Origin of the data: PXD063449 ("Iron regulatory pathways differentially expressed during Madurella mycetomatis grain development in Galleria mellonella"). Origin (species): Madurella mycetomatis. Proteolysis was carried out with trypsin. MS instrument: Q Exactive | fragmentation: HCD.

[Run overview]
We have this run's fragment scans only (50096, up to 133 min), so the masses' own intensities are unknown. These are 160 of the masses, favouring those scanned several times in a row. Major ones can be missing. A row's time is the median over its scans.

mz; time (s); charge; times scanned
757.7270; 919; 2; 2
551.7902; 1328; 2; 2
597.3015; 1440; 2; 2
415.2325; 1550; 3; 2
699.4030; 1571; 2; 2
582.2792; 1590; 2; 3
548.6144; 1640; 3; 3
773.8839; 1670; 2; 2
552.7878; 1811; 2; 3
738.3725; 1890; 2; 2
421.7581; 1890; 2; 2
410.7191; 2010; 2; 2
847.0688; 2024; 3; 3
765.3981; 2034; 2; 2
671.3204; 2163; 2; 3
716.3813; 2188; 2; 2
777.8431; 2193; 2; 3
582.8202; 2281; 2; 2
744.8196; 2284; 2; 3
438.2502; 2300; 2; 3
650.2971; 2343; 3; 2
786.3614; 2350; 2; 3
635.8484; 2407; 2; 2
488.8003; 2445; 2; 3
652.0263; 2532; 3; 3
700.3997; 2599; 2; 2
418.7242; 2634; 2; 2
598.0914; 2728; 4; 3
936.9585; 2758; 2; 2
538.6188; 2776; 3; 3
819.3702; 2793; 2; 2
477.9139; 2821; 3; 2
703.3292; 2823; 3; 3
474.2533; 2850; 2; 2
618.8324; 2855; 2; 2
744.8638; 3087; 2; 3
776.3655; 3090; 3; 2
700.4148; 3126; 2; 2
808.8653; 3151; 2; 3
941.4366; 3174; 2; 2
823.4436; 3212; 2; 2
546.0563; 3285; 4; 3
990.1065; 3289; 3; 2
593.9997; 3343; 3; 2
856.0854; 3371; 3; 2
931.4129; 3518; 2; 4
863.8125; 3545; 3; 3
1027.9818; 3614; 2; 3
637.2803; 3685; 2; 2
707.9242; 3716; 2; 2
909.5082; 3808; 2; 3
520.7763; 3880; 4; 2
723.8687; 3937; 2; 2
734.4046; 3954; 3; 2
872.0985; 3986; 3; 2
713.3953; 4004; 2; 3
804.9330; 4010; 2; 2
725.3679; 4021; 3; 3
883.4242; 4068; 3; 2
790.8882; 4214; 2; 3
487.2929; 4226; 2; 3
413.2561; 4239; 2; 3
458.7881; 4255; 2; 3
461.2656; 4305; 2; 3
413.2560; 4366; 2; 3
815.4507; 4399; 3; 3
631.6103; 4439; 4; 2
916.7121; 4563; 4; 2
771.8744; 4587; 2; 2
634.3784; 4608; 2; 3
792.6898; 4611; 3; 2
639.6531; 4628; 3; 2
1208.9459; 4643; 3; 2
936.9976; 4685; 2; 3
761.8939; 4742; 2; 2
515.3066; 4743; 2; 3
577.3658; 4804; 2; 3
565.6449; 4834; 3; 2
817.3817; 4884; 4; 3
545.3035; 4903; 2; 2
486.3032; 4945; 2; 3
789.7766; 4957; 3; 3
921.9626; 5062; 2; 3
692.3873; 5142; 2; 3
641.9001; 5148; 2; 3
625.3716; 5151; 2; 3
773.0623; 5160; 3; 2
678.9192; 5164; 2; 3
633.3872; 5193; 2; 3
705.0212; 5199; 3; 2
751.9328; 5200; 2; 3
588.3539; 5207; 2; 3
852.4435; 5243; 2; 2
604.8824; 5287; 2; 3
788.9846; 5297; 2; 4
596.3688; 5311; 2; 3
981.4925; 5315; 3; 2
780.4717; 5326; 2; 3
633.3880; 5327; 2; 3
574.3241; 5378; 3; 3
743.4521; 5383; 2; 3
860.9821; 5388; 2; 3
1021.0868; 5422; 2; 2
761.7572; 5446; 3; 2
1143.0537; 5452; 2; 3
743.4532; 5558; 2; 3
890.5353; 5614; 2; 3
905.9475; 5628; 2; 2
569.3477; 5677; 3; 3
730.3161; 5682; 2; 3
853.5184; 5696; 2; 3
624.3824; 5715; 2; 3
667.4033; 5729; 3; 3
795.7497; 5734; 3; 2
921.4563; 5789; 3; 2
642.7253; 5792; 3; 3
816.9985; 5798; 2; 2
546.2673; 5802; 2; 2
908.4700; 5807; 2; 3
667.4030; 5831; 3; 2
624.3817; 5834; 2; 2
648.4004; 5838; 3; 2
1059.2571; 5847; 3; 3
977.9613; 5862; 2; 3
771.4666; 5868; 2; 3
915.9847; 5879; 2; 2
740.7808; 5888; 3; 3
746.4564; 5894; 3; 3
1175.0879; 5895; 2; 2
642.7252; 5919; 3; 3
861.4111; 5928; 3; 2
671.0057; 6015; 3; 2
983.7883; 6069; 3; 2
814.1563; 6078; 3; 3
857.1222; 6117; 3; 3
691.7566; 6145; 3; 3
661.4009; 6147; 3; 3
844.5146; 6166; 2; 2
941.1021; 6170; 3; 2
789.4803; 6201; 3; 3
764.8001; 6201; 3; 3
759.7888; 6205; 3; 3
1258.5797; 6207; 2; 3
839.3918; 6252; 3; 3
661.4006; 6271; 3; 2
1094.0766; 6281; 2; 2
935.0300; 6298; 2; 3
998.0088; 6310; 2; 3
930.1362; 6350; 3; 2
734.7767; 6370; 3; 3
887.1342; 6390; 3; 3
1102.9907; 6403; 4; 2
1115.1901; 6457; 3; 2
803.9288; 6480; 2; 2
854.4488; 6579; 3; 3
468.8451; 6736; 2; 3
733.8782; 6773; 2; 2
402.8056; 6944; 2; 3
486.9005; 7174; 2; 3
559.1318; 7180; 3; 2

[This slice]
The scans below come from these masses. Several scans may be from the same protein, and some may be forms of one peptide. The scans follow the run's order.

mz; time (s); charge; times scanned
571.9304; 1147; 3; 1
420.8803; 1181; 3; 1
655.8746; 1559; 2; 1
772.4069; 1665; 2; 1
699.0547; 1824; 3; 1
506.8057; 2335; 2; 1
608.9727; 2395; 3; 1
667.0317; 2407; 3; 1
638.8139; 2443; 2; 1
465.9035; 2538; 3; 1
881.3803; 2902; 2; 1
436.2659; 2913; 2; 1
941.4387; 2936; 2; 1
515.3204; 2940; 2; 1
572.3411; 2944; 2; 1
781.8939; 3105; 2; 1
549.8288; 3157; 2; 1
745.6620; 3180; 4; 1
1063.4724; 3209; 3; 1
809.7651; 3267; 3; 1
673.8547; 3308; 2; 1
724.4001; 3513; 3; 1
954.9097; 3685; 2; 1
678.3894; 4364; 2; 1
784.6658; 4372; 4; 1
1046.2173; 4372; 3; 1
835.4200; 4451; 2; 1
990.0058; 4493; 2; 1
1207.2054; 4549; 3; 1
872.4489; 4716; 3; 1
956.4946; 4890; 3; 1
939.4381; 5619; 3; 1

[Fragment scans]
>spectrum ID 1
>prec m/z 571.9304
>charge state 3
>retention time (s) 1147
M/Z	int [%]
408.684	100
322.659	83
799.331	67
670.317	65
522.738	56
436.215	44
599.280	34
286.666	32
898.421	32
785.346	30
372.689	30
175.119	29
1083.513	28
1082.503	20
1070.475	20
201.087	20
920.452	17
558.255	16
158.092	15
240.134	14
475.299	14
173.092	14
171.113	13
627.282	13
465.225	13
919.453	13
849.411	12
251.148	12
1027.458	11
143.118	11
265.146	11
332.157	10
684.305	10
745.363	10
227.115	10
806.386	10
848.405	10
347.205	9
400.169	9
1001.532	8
Proposed peptides:
1. SRREDGDIDAYSSSR | 0.99
Explained peaks:
175.119  y1
436.215  y4
599.280  y5
670.317  y6
785.346  y7
898.421  y8
1070.475  y10
265.146  b4^2
322.659  b5^2
408.684  b7^2
465.225  b8^2
522.738  b9^2
558.255  b10^2
158.092  y1-NH3
332.157  y3-NH3
227.115  b2-NH3
627.282  b5-NH3
684.305  b6-NH3
799.331  b7-NH3
400.169  b7-NH3^2
1027.458  b9-NH3

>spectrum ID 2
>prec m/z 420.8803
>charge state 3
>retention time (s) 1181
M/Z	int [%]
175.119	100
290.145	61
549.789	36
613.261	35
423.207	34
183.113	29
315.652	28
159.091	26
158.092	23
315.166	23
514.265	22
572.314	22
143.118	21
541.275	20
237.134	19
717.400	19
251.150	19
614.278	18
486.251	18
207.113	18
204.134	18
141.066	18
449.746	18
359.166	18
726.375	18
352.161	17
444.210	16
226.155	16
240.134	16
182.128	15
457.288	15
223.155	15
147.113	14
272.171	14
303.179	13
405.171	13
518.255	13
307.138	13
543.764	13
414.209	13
Proposed peptides:
1. RSDRDLIDDR | 0.99
Explained peaks:
175.119  y1
290.145  y2
405.171  y3
518.255  y4
359.166  b3
315.652  b5^2
486.251  b8^2
543.764  b9^2
158.092  y1-NH3
613.261  b5-NH3
307.138  b5-NH3^2

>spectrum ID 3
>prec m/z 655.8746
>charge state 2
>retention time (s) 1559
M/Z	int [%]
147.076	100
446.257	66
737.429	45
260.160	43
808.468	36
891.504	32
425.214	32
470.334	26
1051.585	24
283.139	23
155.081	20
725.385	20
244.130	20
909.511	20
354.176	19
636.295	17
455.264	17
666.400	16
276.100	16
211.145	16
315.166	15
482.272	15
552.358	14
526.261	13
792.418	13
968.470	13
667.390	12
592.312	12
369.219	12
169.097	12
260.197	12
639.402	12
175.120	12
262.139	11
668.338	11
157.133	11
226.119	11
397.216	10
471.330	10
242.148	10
Proposed peptides:
1. VGVKPAGGAATAALQ | 0.99
Explained peaks:
147.076  y1
260.160  y2
552.358  b6
666.400  b8
737.429  b9
369.219  b9^2
808.468  b10
909.511  b11
455.264  b11^2
1051.585  b13
242.148  y2-H2O
891.504  b11-H2O
446.257  b11-H2O^2
482.272  b12-NH3^2
169.097  PA internal
226.119  PAG internal
244.130  AAT internal
283.139  PAGG internal
315.166  AATA internal
354.176  PAGGA internal
425.214  PAGGAA internal

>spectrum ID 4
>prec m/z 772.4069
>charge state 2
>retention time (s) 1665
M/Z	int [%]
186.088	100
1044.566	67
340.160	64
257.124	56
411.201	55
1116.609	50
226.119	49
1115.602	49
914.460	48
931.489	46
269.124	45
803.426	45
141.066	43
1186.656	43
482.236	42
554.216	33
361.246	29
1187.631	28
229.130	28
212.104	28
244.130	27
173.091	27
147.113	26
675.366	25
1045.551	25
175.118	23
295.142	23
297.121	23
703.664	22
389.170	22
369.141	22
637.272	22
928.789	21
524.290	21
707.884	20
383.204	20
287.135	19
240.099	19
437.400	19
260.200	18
Proposed peptides:
1. GGAATAALQQENATLK | 0.99
Explained peaks:
147.113  y1
260.200  y2
361.246  y3
675.366  y6
803.426  y7
931.489  y8
1044.566  y9
1115.602  y10
1186.656  y11
186.088  b3
257.124  b4
914.460  y8-NH3
340.160  b5-H2O
411.201  b6-H2O
482.236  b7-H2O
229.130  a4
173.091  AT internal
226.119  AAT-H2O internal
244.130  AAT internal
269.124  NAT-H2O internal
287.135  NAT internal
1116.609  y10+i

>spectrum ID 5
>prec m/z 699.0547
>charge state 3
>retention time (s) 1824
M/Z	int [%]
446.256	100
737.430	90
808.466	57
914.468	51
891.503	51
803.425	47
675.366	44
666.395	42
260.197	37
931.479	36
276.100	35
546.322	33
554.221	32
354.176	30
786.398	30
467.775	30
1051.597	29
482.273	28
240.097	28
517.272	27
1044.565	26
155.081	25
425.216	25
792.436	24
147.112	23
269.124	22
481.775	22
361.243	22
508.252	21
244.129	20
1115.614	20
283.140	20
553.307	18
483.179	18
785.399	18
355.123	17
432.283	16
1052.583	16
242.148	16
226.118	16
Against scan 4, this peptide measures about 551.34 Da heavier. The peaks in common include that scan's y1, y2, y3, y6, y7, y8, y9 and y10. Shifted by that mass: that scan's b3 to 737.430 (b9 here), b4 to 808.466 (b10 here).
Proposed peptides:
1. VGVKPAGGAATAALQQENATLK | 0.99
Explained peaks:
147.112  y1
260.197  y2
361.243  y3
432.283  y4
546.322  y5
675.366  y6
803.425  y7
931.479  y8
1044.565  y9
1115.614  y10
666.395  b8
737.430  b9
808.466  b10
1051.597  b13
786.398  y7-NH3
914.468  y8-NH3
891.503  b11-H2O
446.256  b11-H2O^2
481.775  b12-H2O^2
482.273  b12-NH3^2
226.118  PAG internal
242.148  LQ internal
244.129  AAT internal
283.140  PAGG internal
354.176  PAGGA internal
425.216  PAGGAA internal

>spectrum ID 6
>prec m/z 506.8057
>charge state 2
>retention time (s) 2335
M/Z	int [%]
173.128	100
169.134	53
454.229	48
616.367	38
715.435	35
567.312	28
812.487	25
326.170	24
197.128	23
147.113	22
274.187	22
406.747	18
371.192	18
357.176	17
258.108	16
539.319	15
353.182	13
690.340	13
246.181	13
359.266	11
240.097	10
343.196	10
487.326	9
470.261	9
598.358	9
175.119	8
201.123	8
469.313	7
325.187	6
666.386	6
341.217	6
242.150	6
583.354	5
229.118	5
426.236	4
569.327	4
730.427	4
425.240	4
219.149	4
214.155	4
Proposed peptides:
1. SIPVEQLVK | 0.99
Explained peaks:
147.113  y1
246.181  y2
359.266  y3
487.326  y4
616.367  y5
715.435  y6
812.487  y7
406.747  y7^2
201.123  b2
598.358  y5-H2O
173.128  a2
169.134  PV-CO internal
197.128  PV internal
214.155  QL-CO internal
229.118  VE internal
240.097  EQ-H2O internal
242.150  QL internal
258.108  EQ internal
326.170  PVE internal
341.217  QLV internal
353.182  EQL-H2O internal
357.176  VEQ internal
371.192  EQL internal
454.229  PVEQ internal
470.261  VEQL internal
567.312  PVEQL internal
666.386  PVEQLV internal
Likely also present: KGVAINFVTAEDVR [z=3] - y1 175.119, y2 274.187, b5 469.313, b6 583.354, y6 690.340, b7 730.427

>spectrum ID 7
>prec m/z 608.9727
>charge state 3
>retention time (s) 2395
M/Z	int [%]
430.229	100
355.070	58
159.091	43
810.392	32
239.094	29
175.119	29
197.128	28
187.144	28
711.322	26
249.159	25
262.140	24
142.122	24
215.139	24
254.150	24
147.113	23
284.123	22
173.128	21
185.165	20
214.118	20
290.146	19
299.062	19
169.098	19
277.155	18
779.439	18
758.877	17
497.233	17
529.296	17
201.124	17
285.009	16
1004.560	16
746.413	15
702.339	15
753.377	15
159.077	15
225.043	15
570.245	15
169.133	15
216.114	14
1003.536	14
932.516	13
Proposed peptides:
1. LTGAGWGGC(+57.02)SVHLVPADK | 0.90
Explained peaks:
147.113  y1
262.140  y2
430.229  y4
529.296  y5
779.439  y7
215.139  b2
197.128  b2-H2O
254.150  b3-H2O
187.144  a2
284.123  PAD internal
159.091  imm. W

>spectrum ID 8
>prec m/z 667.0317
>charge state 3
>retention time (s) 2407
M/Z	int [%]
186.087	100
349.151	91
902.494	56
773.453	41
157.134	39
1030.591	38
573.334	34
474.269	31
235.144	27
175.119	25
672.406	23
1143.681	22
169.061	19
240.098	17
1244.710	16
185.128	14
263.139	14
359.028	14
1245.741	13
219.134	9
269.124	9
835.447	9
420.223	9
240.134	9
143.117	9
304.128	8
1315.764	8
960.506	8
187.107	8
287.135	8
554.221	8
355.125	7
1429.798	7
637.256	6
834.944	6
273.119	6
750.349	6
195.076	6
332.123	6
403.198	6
Proposed peptides:
1. ALQQENATLKETVVGLER | 0.99
Explained peaks:
175.119  y1
474.269  y4
573.334  y5
672.406  y6
773.453  y7
902.494  y8
1030.591  y9
1143.681  y10
1244.710  y11
1315.764  y12
1429.798  y13
185.128  b2
287.135  y2-NH3
834.944  y15-H2O^2
835.447  y15-NH3^2
157.134  a2
186.087  NA internal

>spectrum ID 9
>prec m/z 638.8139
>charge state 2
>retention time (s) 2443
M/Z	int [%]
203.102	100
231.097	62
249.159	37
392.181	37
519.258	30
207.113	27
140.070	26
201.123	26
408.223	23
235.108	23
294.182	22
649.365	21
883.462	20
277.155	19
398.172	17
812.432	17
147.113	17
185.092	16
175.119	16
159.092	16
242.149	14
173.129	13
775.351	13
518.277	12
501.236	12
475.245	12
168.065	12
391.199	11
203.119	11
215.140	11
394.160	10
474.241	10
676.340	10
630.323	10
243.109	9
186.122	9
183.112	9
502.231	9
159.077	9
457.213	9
Proposed peptides:
1. TEYAYIQNFK | 0.99
Explained peaks:
147.113  y1
294.182  y2
408.223  y3
649.365  y5
812.432  y6
883.462  y7
231.097  b2
394.160  b3
277.155  y2-NH3
391.199  y3-NH3
519.258  y4-NH3
203.102  a2
207.113  YA-CO internal
235.108  YA internal
242.149  IQ internal
243.109  QN internal
398.172  YAY internal

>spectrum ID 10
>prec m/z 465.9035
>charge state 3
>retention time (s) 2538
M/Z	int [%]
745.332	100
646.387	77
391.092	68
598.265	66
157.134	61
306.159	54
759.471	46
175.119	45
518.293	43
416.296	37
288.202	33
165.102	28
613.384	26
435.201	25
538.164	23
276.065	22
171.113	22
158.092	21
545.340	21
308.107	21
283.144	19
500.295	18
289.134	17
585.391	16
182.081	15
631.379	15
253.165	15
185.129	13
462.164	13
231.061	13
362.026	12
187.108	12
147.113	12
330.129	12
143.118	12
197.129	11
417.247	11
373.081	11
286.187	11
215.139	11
Proposed peptides:
1. FC(+57.02)DDVLTELRK | 0.99
Explained peaks:
147.113  y1
416.296  y3
545.340  y4
646.387  y5
759.471  y6
308.107  b2
538.164  b4
286.187  y2-NH3
330.129  DDV internal
391.092  C(+57.02)DD internal

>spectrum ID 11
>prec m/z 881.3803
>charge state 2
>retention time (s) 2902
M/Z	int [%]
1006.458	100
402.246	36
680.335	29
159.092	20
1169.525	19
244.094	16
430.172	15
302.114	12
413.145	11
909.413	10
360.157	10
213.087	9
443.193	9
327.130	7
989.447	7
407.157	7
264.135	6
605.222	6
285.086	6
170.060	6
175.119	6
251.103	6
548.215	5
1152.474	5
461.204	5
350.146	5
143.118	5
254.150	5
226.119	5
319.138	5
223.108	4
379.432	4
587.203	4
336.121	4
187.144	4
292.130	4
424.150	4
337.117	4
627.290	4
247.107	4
Proposed peptides:
1. WDQYYPGGDYDAVGR | 0.99
Explained peaks:
175.119  y1
402.246  y4
680.335  y6
909.413  y9
1006.458  y10
1169.525  y11
302.114  b2
430.172  b3
413.145  b3-NH3
244.094  DQ internal
264.135  QY-CO internal
292.130  QY internal
327.130  PGGD internal
336.121  GDY internal
407.157  DQY internal
605.222  PGGDYD internal
159.092  imm. W

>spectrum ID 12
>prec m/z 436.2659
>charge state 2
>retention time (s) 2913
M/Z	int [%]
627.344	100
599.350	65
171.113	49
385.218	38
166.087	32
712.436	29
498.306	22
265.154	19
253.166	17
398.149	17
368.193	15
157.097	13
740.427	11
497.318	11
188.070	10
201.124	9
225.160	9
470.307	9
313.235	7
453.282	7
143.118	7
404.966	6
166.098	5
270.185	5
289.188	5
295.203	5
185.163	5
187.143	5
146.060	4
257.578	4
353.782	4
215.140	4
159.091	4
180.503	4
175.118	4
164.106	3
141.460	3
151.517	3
Proposed peptides:
1. LRDIELL | 0.80
Explained peaks:
385.218  b3
498.306  b4
627.344  b5
740.427  b6
253.166  b2-NH3
368.193  b3-NH3
470.307  a4
599.350  a5
712.436  a6

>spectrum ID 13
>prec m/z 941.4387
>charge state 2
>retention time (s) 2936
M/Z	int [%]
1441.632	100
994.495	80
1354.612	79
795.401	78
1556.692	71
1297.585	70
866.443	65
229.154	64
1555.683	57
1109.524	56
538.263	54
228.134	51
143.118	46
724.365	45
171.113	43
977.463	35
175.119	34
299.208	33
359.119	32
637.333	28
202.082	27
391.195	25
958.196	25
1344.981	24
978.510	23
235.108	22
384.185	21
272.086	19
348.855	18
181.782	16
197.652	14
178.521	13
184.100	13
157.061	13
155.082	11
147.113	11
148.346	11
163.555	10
Proposed peptides:
1. AVGVNSGGMDQAASVFSER | 0.99
Explained peaks:
175.119  y1
391.195  y3
538.263  y4
637.333  y5
724.365  y6
795.401  y7
866.443  y8
994.495  y9
1109.524  y10
1297.585  y12
1354.612  y13
1441.632  y14
1555.683  y15
171.113  b2
228.134  b3
977.463  y9-NH3
143.118  a2
202.082  NS internal
235.108  FS internal
1556.692  y15+i

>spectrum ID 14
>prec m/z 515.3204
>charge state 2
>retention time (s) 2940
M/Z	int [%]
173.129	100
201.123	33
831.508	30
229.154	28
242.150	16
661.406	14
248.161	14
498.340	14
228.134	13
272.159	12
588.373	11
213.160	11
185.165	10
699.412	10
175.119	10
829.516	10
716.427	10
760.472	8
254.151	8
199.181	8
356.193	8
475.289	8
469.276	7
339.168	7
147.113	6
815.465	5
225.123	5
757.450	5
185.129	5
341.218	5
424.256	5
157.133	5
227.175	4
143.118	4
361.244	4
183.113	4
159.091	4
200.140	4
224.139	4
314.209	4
Proposed peptides:
1. SLLQLNITK | 0.99
Explained peaks:
147.113  y1
248.161  y2
361.244  y3
475.289  y4
588.373  y5
716.427  y6
829.516  y7
201.123  b2
314.209  b3
699.412  y6-NH3
183.113  b2-H2O
424.256  b4-H2O
173.129  a2
199.181  LL-CO internal
200.140  LN-CO internal
227.175  LL internal
228.134  LN internal
242.150  LQ internal
341.218  LNI internal
356.193  QLN internal
469.276  LQLN internal

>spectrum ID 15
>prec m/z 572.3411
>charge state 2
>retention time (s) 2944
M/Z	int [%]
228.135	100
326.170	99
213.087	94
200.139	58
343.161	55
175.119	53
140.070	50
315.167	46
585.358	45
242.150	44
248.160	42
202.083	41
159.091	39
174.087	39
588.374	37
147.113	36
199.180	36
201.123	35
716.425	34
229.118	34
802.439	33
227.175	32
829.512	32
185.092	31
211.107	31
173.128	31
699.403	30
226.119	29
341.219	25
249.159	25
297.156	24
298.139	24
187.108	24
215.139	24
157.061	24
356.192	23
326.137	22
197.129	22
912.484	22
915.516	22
Compared with scan 14, the neutral mass is about 114.04 Da heavier. Recurring here: scan 14's y1, y2, y5, y6 and y7. Moved by the same mass: scan 14's b2 to 315.167 (b3 here).
Proposed peptides:
1. NSLLQLNITK | 0.99
Explained peaks:
147.113  y1
248.160  y2
588.374  y5
716.425  y6
829.512  y7
202.083  b2
315.167  b3
699.403  y6-NH3
297.156  b3-H2O
298.139  b3-NH3
174.087  a2
341.219  LNI internal
356.192  QLN internal

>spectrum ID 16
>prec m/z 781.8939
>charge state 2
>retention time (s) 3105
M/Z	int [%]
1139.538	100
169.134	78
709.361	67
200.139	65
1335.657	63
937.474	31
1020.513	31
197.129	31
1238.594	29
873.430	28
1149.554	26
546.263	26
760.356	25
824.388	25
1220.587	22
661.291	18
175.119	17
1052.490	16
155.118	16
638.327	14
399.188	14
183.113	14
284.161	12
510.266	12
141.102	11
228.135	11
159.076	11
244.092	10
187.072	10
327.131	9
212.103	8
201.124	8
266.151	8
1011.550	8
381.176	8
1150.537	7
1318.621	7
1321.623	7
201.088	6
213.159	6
Proposed peptides:
1. NIPVSDLDAQFTSR | 0.99
Explained peaks:
175.119  y1
510.266  y4
638.327  y5
709.361  y6
824.388  y7
937.474  y8
1052.490  y9
1139.538  y10
1238.594  y11
1335.657  y12
228.135  b2
1220.587  y11-H2O
1318.621  y12-NH3
200.139  a2
159.076  DA-CO internal
169.134  PV-CO internal
187.072  DA internal
197.129  PV internal
266.151  PVS-H2O internal
284.161  PVS internal
399.188  PVSD internal

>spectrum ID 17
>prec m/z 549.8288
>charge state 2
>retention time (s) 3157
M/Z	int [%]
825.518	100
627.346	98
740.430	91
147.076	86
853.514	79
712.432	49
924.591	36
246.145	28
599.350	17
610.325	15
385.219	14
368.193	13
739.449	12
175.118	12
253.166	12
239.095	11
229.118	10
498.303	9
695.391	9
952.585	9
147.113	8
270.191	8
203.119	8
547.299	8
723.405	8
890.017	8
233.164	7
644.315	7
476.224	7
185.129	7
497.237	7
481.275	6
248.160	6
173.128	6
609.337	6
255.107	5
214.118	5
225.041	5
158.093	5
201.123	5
Proposed peptides:
1. LRDIELLVQ | 0.99
Explained peaks:
147.076  y1
246.145  y2
270.191  b2
385.219  b3
498.303  b4
627.346  b5
740.430  b6
853.514  b7
952.585  b8
229.118  y2-NH3
253.166  b2-NH3
368.193  b3-NH3
481.275  b4-NH3
609.337  b5-H2O
610.325  b5-NH3
723.405  b6-NH3
599.350  a5
712.432  a6
825.518  a7
924.591  a8

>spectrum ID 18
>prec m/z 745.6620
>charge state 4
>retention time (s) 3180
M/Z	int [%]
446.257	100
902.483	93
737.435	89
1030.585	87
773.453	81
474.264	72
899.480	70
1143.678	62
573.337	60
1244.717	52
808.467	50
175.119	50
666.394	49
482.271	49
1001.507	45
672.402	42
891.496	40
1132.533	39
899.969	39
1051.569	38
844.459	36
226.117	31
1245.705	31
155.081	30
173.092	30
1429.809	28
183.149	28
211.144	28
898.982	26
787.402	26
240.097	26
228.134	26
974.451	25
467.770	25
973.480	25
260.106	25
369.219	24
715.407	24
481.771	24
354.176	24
Proposed peptides:
1. VGVKPAGGAATAALQQENATLKETVVGLER via the M+1 peak | 0.90
Explained peaks:
175.119  y1
474.264  y4
573.337  y5
672.402  y6
773.453  y7
902.483  y8
1030.585  y9
1143.678  y10
1244.717  y11
1429.809  y13
715.407  y13^2
666.394  b8
737.435  b9
369.219  b9^2
808.467  b10
1051.569  b13
898.982  y16-H2O^2
899.480  y16-NH3^2
891.496  b11-H2O
446.257  b11-H2O^2
481.771  b12-H2O^2
482.271  b12-NH3^2
155.081  AT-H2O internal
173.092  AT internal
226.117  PAG internal
354.176  PAGGA internal

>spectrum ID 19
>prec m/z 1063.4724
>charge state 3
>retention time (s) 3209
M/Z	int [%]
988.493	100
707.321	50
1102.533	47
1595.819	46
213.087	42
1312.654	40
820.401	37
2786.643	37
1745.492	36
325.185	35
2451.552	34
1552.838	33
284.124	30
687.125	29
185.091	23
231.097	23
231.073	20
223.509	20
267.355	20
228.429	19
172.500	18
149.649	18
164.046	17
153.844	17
Proposed peptides:
1. TETEMEGAGGPADTNMPDAPINPALEEQSSK via the M+1 peak | 0.55
Explained peaks:
707.321  y6
820.401  y7
988.493  y9
1102.533  y10
1312.654  y12
231.097  b2
213.087  b2-H2O
284.124  PAD internal
325.185  PIN internal

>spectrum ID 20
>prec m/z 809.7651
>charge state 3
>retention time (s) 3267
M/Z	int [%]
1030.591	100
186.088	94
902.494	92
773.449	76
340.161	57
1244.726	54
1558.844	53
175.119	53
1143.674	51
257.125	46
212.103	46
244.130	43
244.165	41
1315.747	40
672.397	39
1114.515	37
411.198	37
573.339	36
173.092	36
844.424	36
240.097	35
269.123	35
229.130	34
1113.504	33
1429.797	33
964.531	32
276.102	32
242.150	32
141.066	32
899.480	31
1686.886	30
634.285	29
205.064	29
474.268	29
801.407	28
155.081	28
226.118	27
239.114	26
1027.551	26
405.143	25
Against scan 8, this peptide measures about 428.20 Da heavier. Recurring here: that scan's y6, y7, y8, y9, y10, y11, y12 and y13.
Proposed peptides:
1. GGAATAALQQENATLKETVVGLER | 0.99
Explained peaks:
175.119  y1
474.268  y4
573.339  y5
672.397  y6
773.449  y7
902.494  y8
1030.591  y9
1143.674  y10
1244.726  y11
1315.747  y12
1429.797  y13
1558.844  y14
1686.886  y15
964.531  y17^2
186.088  b3
257.125  b4
899.480  y16-NH3^2
239.114  b4-H2O
340.161  b5-H2O
411.198  b6-H2O
229.130  a4
155.081  AT-H2O internal
173.092  AT internal
226.118  AAT-H2O internal
242.150  LQ internal
244.130  AAT internal

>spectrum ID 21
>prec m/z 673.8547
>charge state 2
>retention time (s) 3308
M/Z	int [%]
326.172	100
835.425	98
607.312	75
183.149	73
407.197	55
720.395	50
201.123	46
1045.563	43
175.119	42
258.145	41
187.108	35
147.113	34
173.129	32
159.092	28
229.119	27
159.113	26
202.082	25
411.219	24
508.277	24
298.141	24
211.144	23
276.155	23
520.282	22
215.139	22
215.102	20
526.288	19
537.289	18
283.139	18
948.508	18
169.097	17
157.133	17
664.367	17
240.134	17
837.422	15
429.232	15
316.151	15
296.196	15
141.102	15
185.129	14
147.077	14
Proposed peptides:
1. VSNPIDISLMEK via the M+1 peak | 0.99
Explained peaks:
147.113  y1
276.155  y2
407.197  y3
520.282  y4
607.312  y5
720.395  y6
835.425  y7
948.508  y8
1045.563  y9
187.108  b2
258.145  y2-H2O
169.097  b2-H2O
283.139  b3-H2O
159.113  a2
173.129  IS-CO internal
183.149  PI-CO internal
201.123  IS internal
202.082  SN internal
211.144  PI internal
229.119  ID internal
298.141  DIS-H2O internal
316.151  DIS internal
326.172  PID internal
429.232  IDIS internal
526.288  PIDIS internal

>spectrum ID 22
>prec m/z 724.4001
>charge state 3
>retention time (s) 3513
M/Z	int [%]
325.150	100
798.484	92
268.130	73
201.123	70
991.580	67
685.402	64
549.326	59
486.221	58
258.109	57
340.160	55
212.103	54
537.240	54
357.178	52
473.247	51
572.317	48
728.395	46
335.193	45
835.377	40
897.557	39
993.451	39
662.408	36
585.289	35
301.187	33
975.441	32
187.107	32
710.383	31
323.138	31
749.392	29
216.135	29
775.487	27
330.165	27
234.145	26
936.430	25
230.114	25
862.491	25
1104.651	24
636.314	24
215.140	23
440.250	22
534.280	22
Proposed peptides:
1. GATSSKPVPNQLSELITLTSK | 0.90
Explained peaks:
234.145  y2
335.193  y3
549.326  y5
662.408  y6
775.487  y7
1104.651  y10
230.114  b3
728.395  b8
534.280  b11^2
216.135  y2-H2O
212.103  b3-H2O
710.383  b8-H2O
330.165  LSE internal
340.160  PNQ internal
Likely also present: DIQEVILVGGM(+15.99)TR [z=2] - b3 357.178, b4 486.221, b5 585.289, y6 636.314

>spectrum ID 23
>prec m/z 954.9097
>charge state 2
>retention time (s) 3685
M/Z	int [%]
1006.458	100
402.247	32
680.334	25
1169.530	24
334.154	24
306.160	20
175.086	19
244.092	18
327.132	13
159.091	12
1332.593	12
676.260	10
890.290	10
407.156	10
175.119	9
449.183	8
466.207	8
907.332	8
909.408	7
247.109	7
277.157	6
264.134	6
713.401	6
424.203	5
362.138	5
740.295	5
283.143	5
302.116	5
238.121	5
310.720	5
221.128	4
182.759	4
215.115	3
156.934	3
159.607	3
Against scan 11, the neutral mass is about 147.06 Da heavier. Recurring here: that scan's y1, y4, y6, y9, y10 and y11. Moved by the same mass: scan 11's b2 to 449.183 (b3 here).
Proposed peptides:
1. FWDQYYPGGDYDAVGR | 0.99
Explained peaks:
175.119  y1
402.247  y4
680.334  y6
909.408  y9
1006.458  y10
1169.530  y11
1332.593  y12
334.154  b2
449.183  b3
740.295  b5
215.115  y2-NH3
306.160  a2
244.092  DQ internal
302.116  WD internal
327.132  YY internal
407.156  DQY internal
159.091  imm. W

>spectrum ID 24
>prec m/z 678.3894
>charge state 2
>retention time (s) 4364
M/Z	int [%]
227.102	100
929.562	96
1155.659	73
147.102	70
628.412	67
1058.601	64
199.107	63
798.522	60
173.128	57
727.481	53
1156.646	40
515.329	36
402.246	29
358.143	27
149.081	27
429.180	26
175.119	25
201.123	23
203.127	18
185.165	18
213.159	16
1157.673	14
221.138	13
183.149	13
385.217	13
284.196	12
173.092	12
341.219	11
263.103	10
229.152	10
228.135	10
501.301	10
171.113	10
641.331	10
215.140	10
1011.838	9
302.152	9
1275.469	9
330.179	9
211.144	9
Proposed peptides: no peptide assigned

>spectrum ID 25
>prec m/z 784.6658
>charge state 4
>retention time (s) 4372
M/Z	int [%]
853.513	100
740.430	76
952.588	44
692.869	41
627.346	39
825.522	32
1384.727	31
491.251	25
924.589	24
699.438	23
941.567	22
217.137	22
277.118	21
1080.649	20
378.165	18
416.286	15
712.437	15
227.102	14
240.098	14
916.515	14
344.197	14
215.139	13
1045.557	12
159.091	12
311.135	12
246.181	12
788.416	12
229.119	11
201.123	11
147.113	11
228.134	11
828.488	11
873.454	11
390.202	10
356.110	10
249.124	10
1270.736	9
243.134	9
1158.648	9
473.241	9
Against scan 17, this peptide measures about 2036.99 Da heavier. Shared peaks include that scan's b5, b6, b7 and b8.
Proposed peptides:
1. LRDIELLVQQAVEEDPELEKQEDGLVK | 0.99
Explained peaks:
147.113  y1
246.181  y2
416.286  y4
788.416  y7
916.515  y8
1045.557  y9
1158.648  y10
1384.727  y12
692.869  y12^2
627.346  b5
740.430  b6
853.513  b7
952.588  b8
1080.649  b9
712.437  a6
825.522  a7
924.589  a8
201.123  DI-CO internal
215.139  IE-CO internal
227.102  PE internal
228.134  VQ internal
229.119  DI internal
243.134  IE internal

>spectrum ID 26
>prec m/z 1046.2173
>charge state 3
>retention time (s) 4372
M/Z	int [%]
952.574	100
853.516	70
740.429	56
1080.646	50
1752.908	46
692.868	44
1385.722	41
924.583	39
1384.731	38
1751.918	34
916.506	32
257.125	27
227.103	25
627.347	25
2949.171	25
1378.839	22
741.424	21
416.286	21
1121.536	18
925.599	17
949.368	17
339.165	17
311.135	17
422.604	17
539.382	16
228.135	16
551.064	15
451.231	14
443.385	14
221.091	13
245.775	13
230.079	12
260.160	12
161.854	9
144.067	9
Proposed peptides:
1. LRDIELLVQQAVEEDPELEKQEDGLVK via the M+1 peak | 0.90
Explained peaks:
416.286  y4
916.506  y8
1384.731  y12
692.868  y12^2
627.347  b5
740.429  b6
853.516  b7
952.574  b8
1080.646  b9
1751.918  b15
924.583  a8
227.103  PE internal
228.135  VQ internal
257.125  QQ internal
1752.908  b15+i

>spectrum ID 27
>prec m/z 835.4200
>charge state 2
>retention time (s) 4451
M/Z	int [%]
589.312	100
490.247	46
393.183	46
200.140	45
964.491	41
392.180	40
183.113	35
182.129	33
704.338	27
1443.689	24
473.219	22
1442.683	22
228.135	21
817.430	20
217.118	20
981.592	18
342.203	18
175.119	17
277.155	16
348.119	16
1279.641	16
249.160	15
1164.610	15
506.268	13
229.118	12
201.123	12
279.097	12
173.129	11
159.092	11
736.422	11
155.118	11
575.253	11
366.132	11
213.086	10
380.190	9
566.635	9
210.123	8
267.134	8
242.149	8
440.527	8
Proposed peptides:
1. QVYDSIFLDVPMSR | 0.99
Explained peaks:
175.119  y1
490.247  y4
589.312  y5
704.338  y6
817.430  y7
964.491  y8
1164.610  y10
1279.641  y11
1442.683  y12
228.135  b2
473.219  y4-NH3
210.123  b2-H2O
575.253  b5-H2O
200.140  a2
173.129  SI-CO internal
183.113  SI-H2O internal
201.123  SI internal
229.118  LD internal
279.097  YD internal
348.119  YDS-H2O internal
366.132  YDS internal
1443.689  y12+i

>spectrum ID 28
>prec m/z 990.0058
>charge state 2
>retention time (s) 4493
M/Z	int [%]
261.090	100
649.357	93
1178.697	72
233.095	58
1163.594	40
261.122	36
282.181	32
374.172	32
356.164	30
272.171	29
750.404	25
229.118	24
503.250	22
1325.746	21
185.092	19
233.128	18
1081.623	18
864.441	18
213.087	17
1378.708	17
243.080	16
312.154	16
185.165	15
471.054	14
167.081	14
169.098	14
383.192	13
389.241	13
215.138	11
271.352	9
Proposed peptides:
1. EMIVETLGELNTPYLEK | 0.90
Explained peaks:
389.241  y3
649.357  y5
750.404  y6
864.441  y7
1163.594  y10
261.090  b2
374.172  b3
243.080  b2-H2O
356.164  b3-H2O
233.095  a2
215.138  TL internal
229.118  VE internal
233.128  PY-CO internal
261.122  PY internal
503.250  PYLE internal

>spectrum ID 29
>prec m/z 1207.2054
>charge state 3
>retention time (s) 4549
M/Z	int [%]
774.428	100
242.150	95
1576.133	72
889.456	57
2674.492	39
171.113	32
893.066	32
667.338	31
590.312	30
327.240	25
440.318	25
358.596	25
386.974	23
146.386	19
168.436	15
Proposed peptides:
1. LGALLNETQDSC(+57.02)RDVYEC(+57.02)SC(+57.02)DEIDALC(+57.02)AIAR via the M+2 peak | 0.45
2. LGALLN(+0.98)ETQDSC(+57.02)RDVYEC(+57.02)SC(+57.02)DEIDALC(+57.02)AIAR via the M+1 peak | 0.15
Explained peaks for the first candidate:
590.312  y5
774.428  y7
889.456  y8
171.113  b2
242.150  b3

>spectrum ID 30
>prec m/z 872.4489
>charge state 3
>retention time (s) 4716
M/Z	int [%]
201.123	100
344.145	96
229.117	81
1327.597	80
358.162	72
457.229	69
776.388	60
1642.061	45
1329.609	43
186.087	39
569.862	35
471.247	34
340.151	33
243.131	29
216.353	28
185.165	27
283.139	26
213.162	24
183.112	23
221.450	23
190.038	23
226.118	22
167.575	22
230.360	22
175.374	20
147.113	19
Proposed peptides:
1. DLDLLVANSVTFNGELHEVTNSAR via the M+1 peak | 0.55
Explained peaks:
776.388  y7
229.117  b2
344.145  b3
457.229  b4
201.123  a2

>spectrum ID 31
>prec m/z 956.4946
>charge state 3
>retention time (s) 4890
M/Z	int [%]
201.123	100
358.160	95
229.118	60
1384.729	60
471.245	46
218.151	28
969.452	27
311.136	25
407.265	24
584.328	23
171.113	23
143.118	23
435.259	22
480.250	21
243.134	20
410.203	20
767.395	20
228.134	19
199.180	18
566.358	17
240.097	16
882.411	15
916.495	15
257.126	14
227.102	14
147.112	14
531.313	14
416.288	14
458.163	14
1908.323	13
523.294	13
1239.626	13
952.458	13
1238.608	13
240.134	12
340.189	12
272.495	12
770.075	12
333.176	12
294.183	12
Proposed peptides:
1. DIELLVQQAVEEDPELEKQEDGLVK via the M+1 peak | 0.90
Explained peaks:
147.112  y1
416.288  y4
531.313  y5
1384.729  y12
229.118  b2
358.160  b3
471.245  b4
584.328  b5
201.123  a2
143.118  AV-CO internal
171.113  AV internal
227.102  PE internal
228.134  VQ internal
243.134  IE internal
257.126  QQ internal
340.189  PEL internal

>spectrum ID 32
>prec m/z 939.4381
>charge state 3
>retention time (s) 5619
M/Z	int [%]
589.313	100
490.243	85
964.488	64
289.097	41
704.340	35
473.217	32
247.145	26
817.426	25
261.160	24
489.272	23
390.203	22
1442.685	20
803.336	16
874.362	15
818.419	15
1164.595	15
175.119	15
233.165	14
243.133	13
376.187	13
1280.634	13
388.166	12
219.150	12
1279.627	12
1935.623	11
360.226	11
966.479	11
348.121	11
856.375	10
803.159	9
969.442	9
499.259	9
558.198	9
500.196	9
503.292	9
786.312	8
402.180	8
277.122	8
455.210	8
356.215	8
Relative to scan 27, the neutral mass is about 1146.47 Da heavier. The peaks in common include that scan's y4, y5, y6, y7, y8, y10, y11 and y12.
Proposed peptides:
1. VEQC(+57.02)GTGAALC(+57.02)QVYDSIFLDVPMSR | 0.90
Explained peaks:
175.119  y1
490.243  y4
589.313  y5
704.340  y6
817.426  y7
964.488  y8
1164.595  y10
1279.627  y11
1442.685  y12
803.336  b8
874.362  b9
473.217  y4-NH3
786.312  b8-NH3
856.375  b9-H2O
969.442  b10-H2O
233.165  IF-CO internal
261.160  IF internal
289.097  QC(+57.02) internal
376.187  FLD internal
388.166  C(+57.02)QV internal
402.180  LC(+57.02)Q internal
489.272  IFLD internal
1280.634  y11+i

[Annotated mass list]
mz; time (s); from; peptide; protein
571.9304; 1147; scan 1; SRREDGDIDAYSSSR; Splicing factor U2AF subunit (A0A175W400)
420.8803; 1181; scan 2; RSDRDLIDDR; Splicing factor U2AF subunit (A0A175W400)
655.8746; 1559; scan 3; VGVKPAGGAATAALQ; Microtubule integrity protein mal3 (A0A175W071)
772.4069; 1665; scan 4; GGAATAALQQENATLK; Microtubule integrity protein mal3 (A0A175W071)
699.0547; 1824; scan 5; VGVKPAGGAATAALQQENATLK; Microtubule integrity protein mal3 (A0A175W071)
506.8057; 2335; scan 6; SIPVEQLVK; Microtubule integrity protein mal3 (A0A175W071)
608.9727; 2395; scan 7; LTGAGWGGC(+57.02)SVHLVPADK; Galactokinase (A0A175VQZ9)
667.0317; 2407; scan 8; ALQQENATLKETVVGLER; Microtubule integrity protein mal3 (A0A175W071)
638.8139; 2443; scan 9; TEYAYIQNFK; Microtubule integrity protein mal3 (A0A175W071)
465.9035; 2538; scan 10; FC(+57.02)DDVLTELRK; Bromodomain-containing factor 1 (A0A175WID9)
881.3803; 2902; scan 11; WDQYYPGGDYDAVGR; Microtubule integrity protein mal3 (A0A175W071)
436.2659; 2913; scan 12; LRDIELL (uncertain); Microtubule integrity protein mal3 (A0A175W071), if the peptide is right
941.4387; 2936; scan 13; AVGVNSGGMDQAASVFSER; Galactokinase (A0A175VQZ9)
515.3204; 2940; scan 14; SLLQLNITK; Microtubule integrity protein mal3 (A0A175W071)
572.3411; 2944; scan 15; NSLLQLNITK; Microtubule integrity protein mal3 (A0A175W071)
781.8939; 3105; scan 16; NIPVSDLDAQFTSR; Galactokinase (A0A175VQZ9)
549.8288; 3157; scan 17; LRDIELLVQ; Microtubule integrity protein mal3 (A0A175W071)
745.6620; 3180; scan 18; VGVKPAGGAATAALQQENATLKETVVGLER via the M+1 peak; Microtubule integrity protein mal3 (A0A175W071)
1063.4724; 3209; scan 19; TETEMEGAGGPADTNMPDAPINPALEEQSSK via the M+1 peak (uncertain); Bromodomain-containing factor 1 (A0A175WID9), if the peptide is right
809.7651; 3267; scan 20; GGAATAALQQENATLKETVVGLER; Microtubule integrity protein mal3 (A0A175W071)
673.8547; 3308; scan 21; VSNPIDISLMEK via the M+1 peak; Bromodomain-containing factor 1 (A0A175WID9)
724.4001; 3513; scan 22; GATSSKPVPNQLSELITLTSK; Galactokinase (A0A175VQZ9)
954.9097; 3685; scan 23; FWDQYYPGGDYDAVGR; Microtubule integrity protein mal3 (A0A175W071)
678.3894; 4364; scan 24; unknown; -
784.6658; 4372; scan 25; LRDIELLVQQAVEEDPELEKQEDGLVK; Microtubule integrity protein mal3 (A0A175W071)
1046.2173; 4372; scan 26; LRDIELLVQQAVEEDPELEKQEDGLVK via the M+1 peak; Microtubule integrity protein mal3 (A0A175W071)
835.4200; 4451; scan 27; QVYDSIFLDVPMSR; Microtubule integrity protein mal3 (A0A175W071)
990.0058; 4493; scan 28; EMIVETLGELNTPYLEK; Bromodomain-containing factor 1 (A0A175WID9)
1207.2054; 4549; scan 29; LGALLNETQDSC(+57.02)RDVYEC(+57.02)SC(+57.02)DEIDALC(+57.02)AIAR via the M+2 peak (only a guess); Galactokinase (A0A175VQZ9), if the peptide is right
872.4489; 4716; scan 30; DLDLLVANSVTFNGELHEVTNSAR via the M+1 peak (uncertain); Bromodomain-containing factor 1 (A0A175WID9), if the peptide is right
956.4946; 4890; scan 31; DIELLVQQAVEEDPELEKQEDGLVK via the M+1 peak; Microtubule integrity protein mal3 (A0A175W071)
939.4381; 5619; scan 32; VEQC(+57.02)GTGAALC(+57.02)QVYDSIFLDVPMSR; Microtubule integrity protein mal3 (A0A175W071)

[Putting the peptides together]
- Scans 1 and 2: 2 peptides of Splicing factor U2AF subunit (MMYC01_206489, A0A175W400). These scans cover residues 56-70 and 115-124 of its 542 residues.
- Scans 3, 4, 5, 6, 8, 9, 11, 14, 15, 17, 18, 20, 23, 25, 26, 27, 31 and 32: 17 peptides of Microtubule integrity protein mal3 (MMYC01_207854, A0A175W071). These scans cover residues 8-42, 49-58, 95-103, 119-134, 169-198 and 207-233 of its 260 residues. Scan 12 may belong here too.
- Scans 7, 13, 16 and 22: 4 peptides of Galactokinase (MMYC01_209726, A0A175VQZ9). These scans cover residues 204-222, 321-341, 359-372 and 459-476 of its 522 residues. Scan 29 may belong here too.
- Scans 10, 21 and 28: 3 peptides of Bromodomain-containing factor 1 (MMYC01_200206, A0A175WID9). These scans cover residues 376-387, 550-560 and 808-824 of its 958 residues. Scans 19 and 30 may belong here too.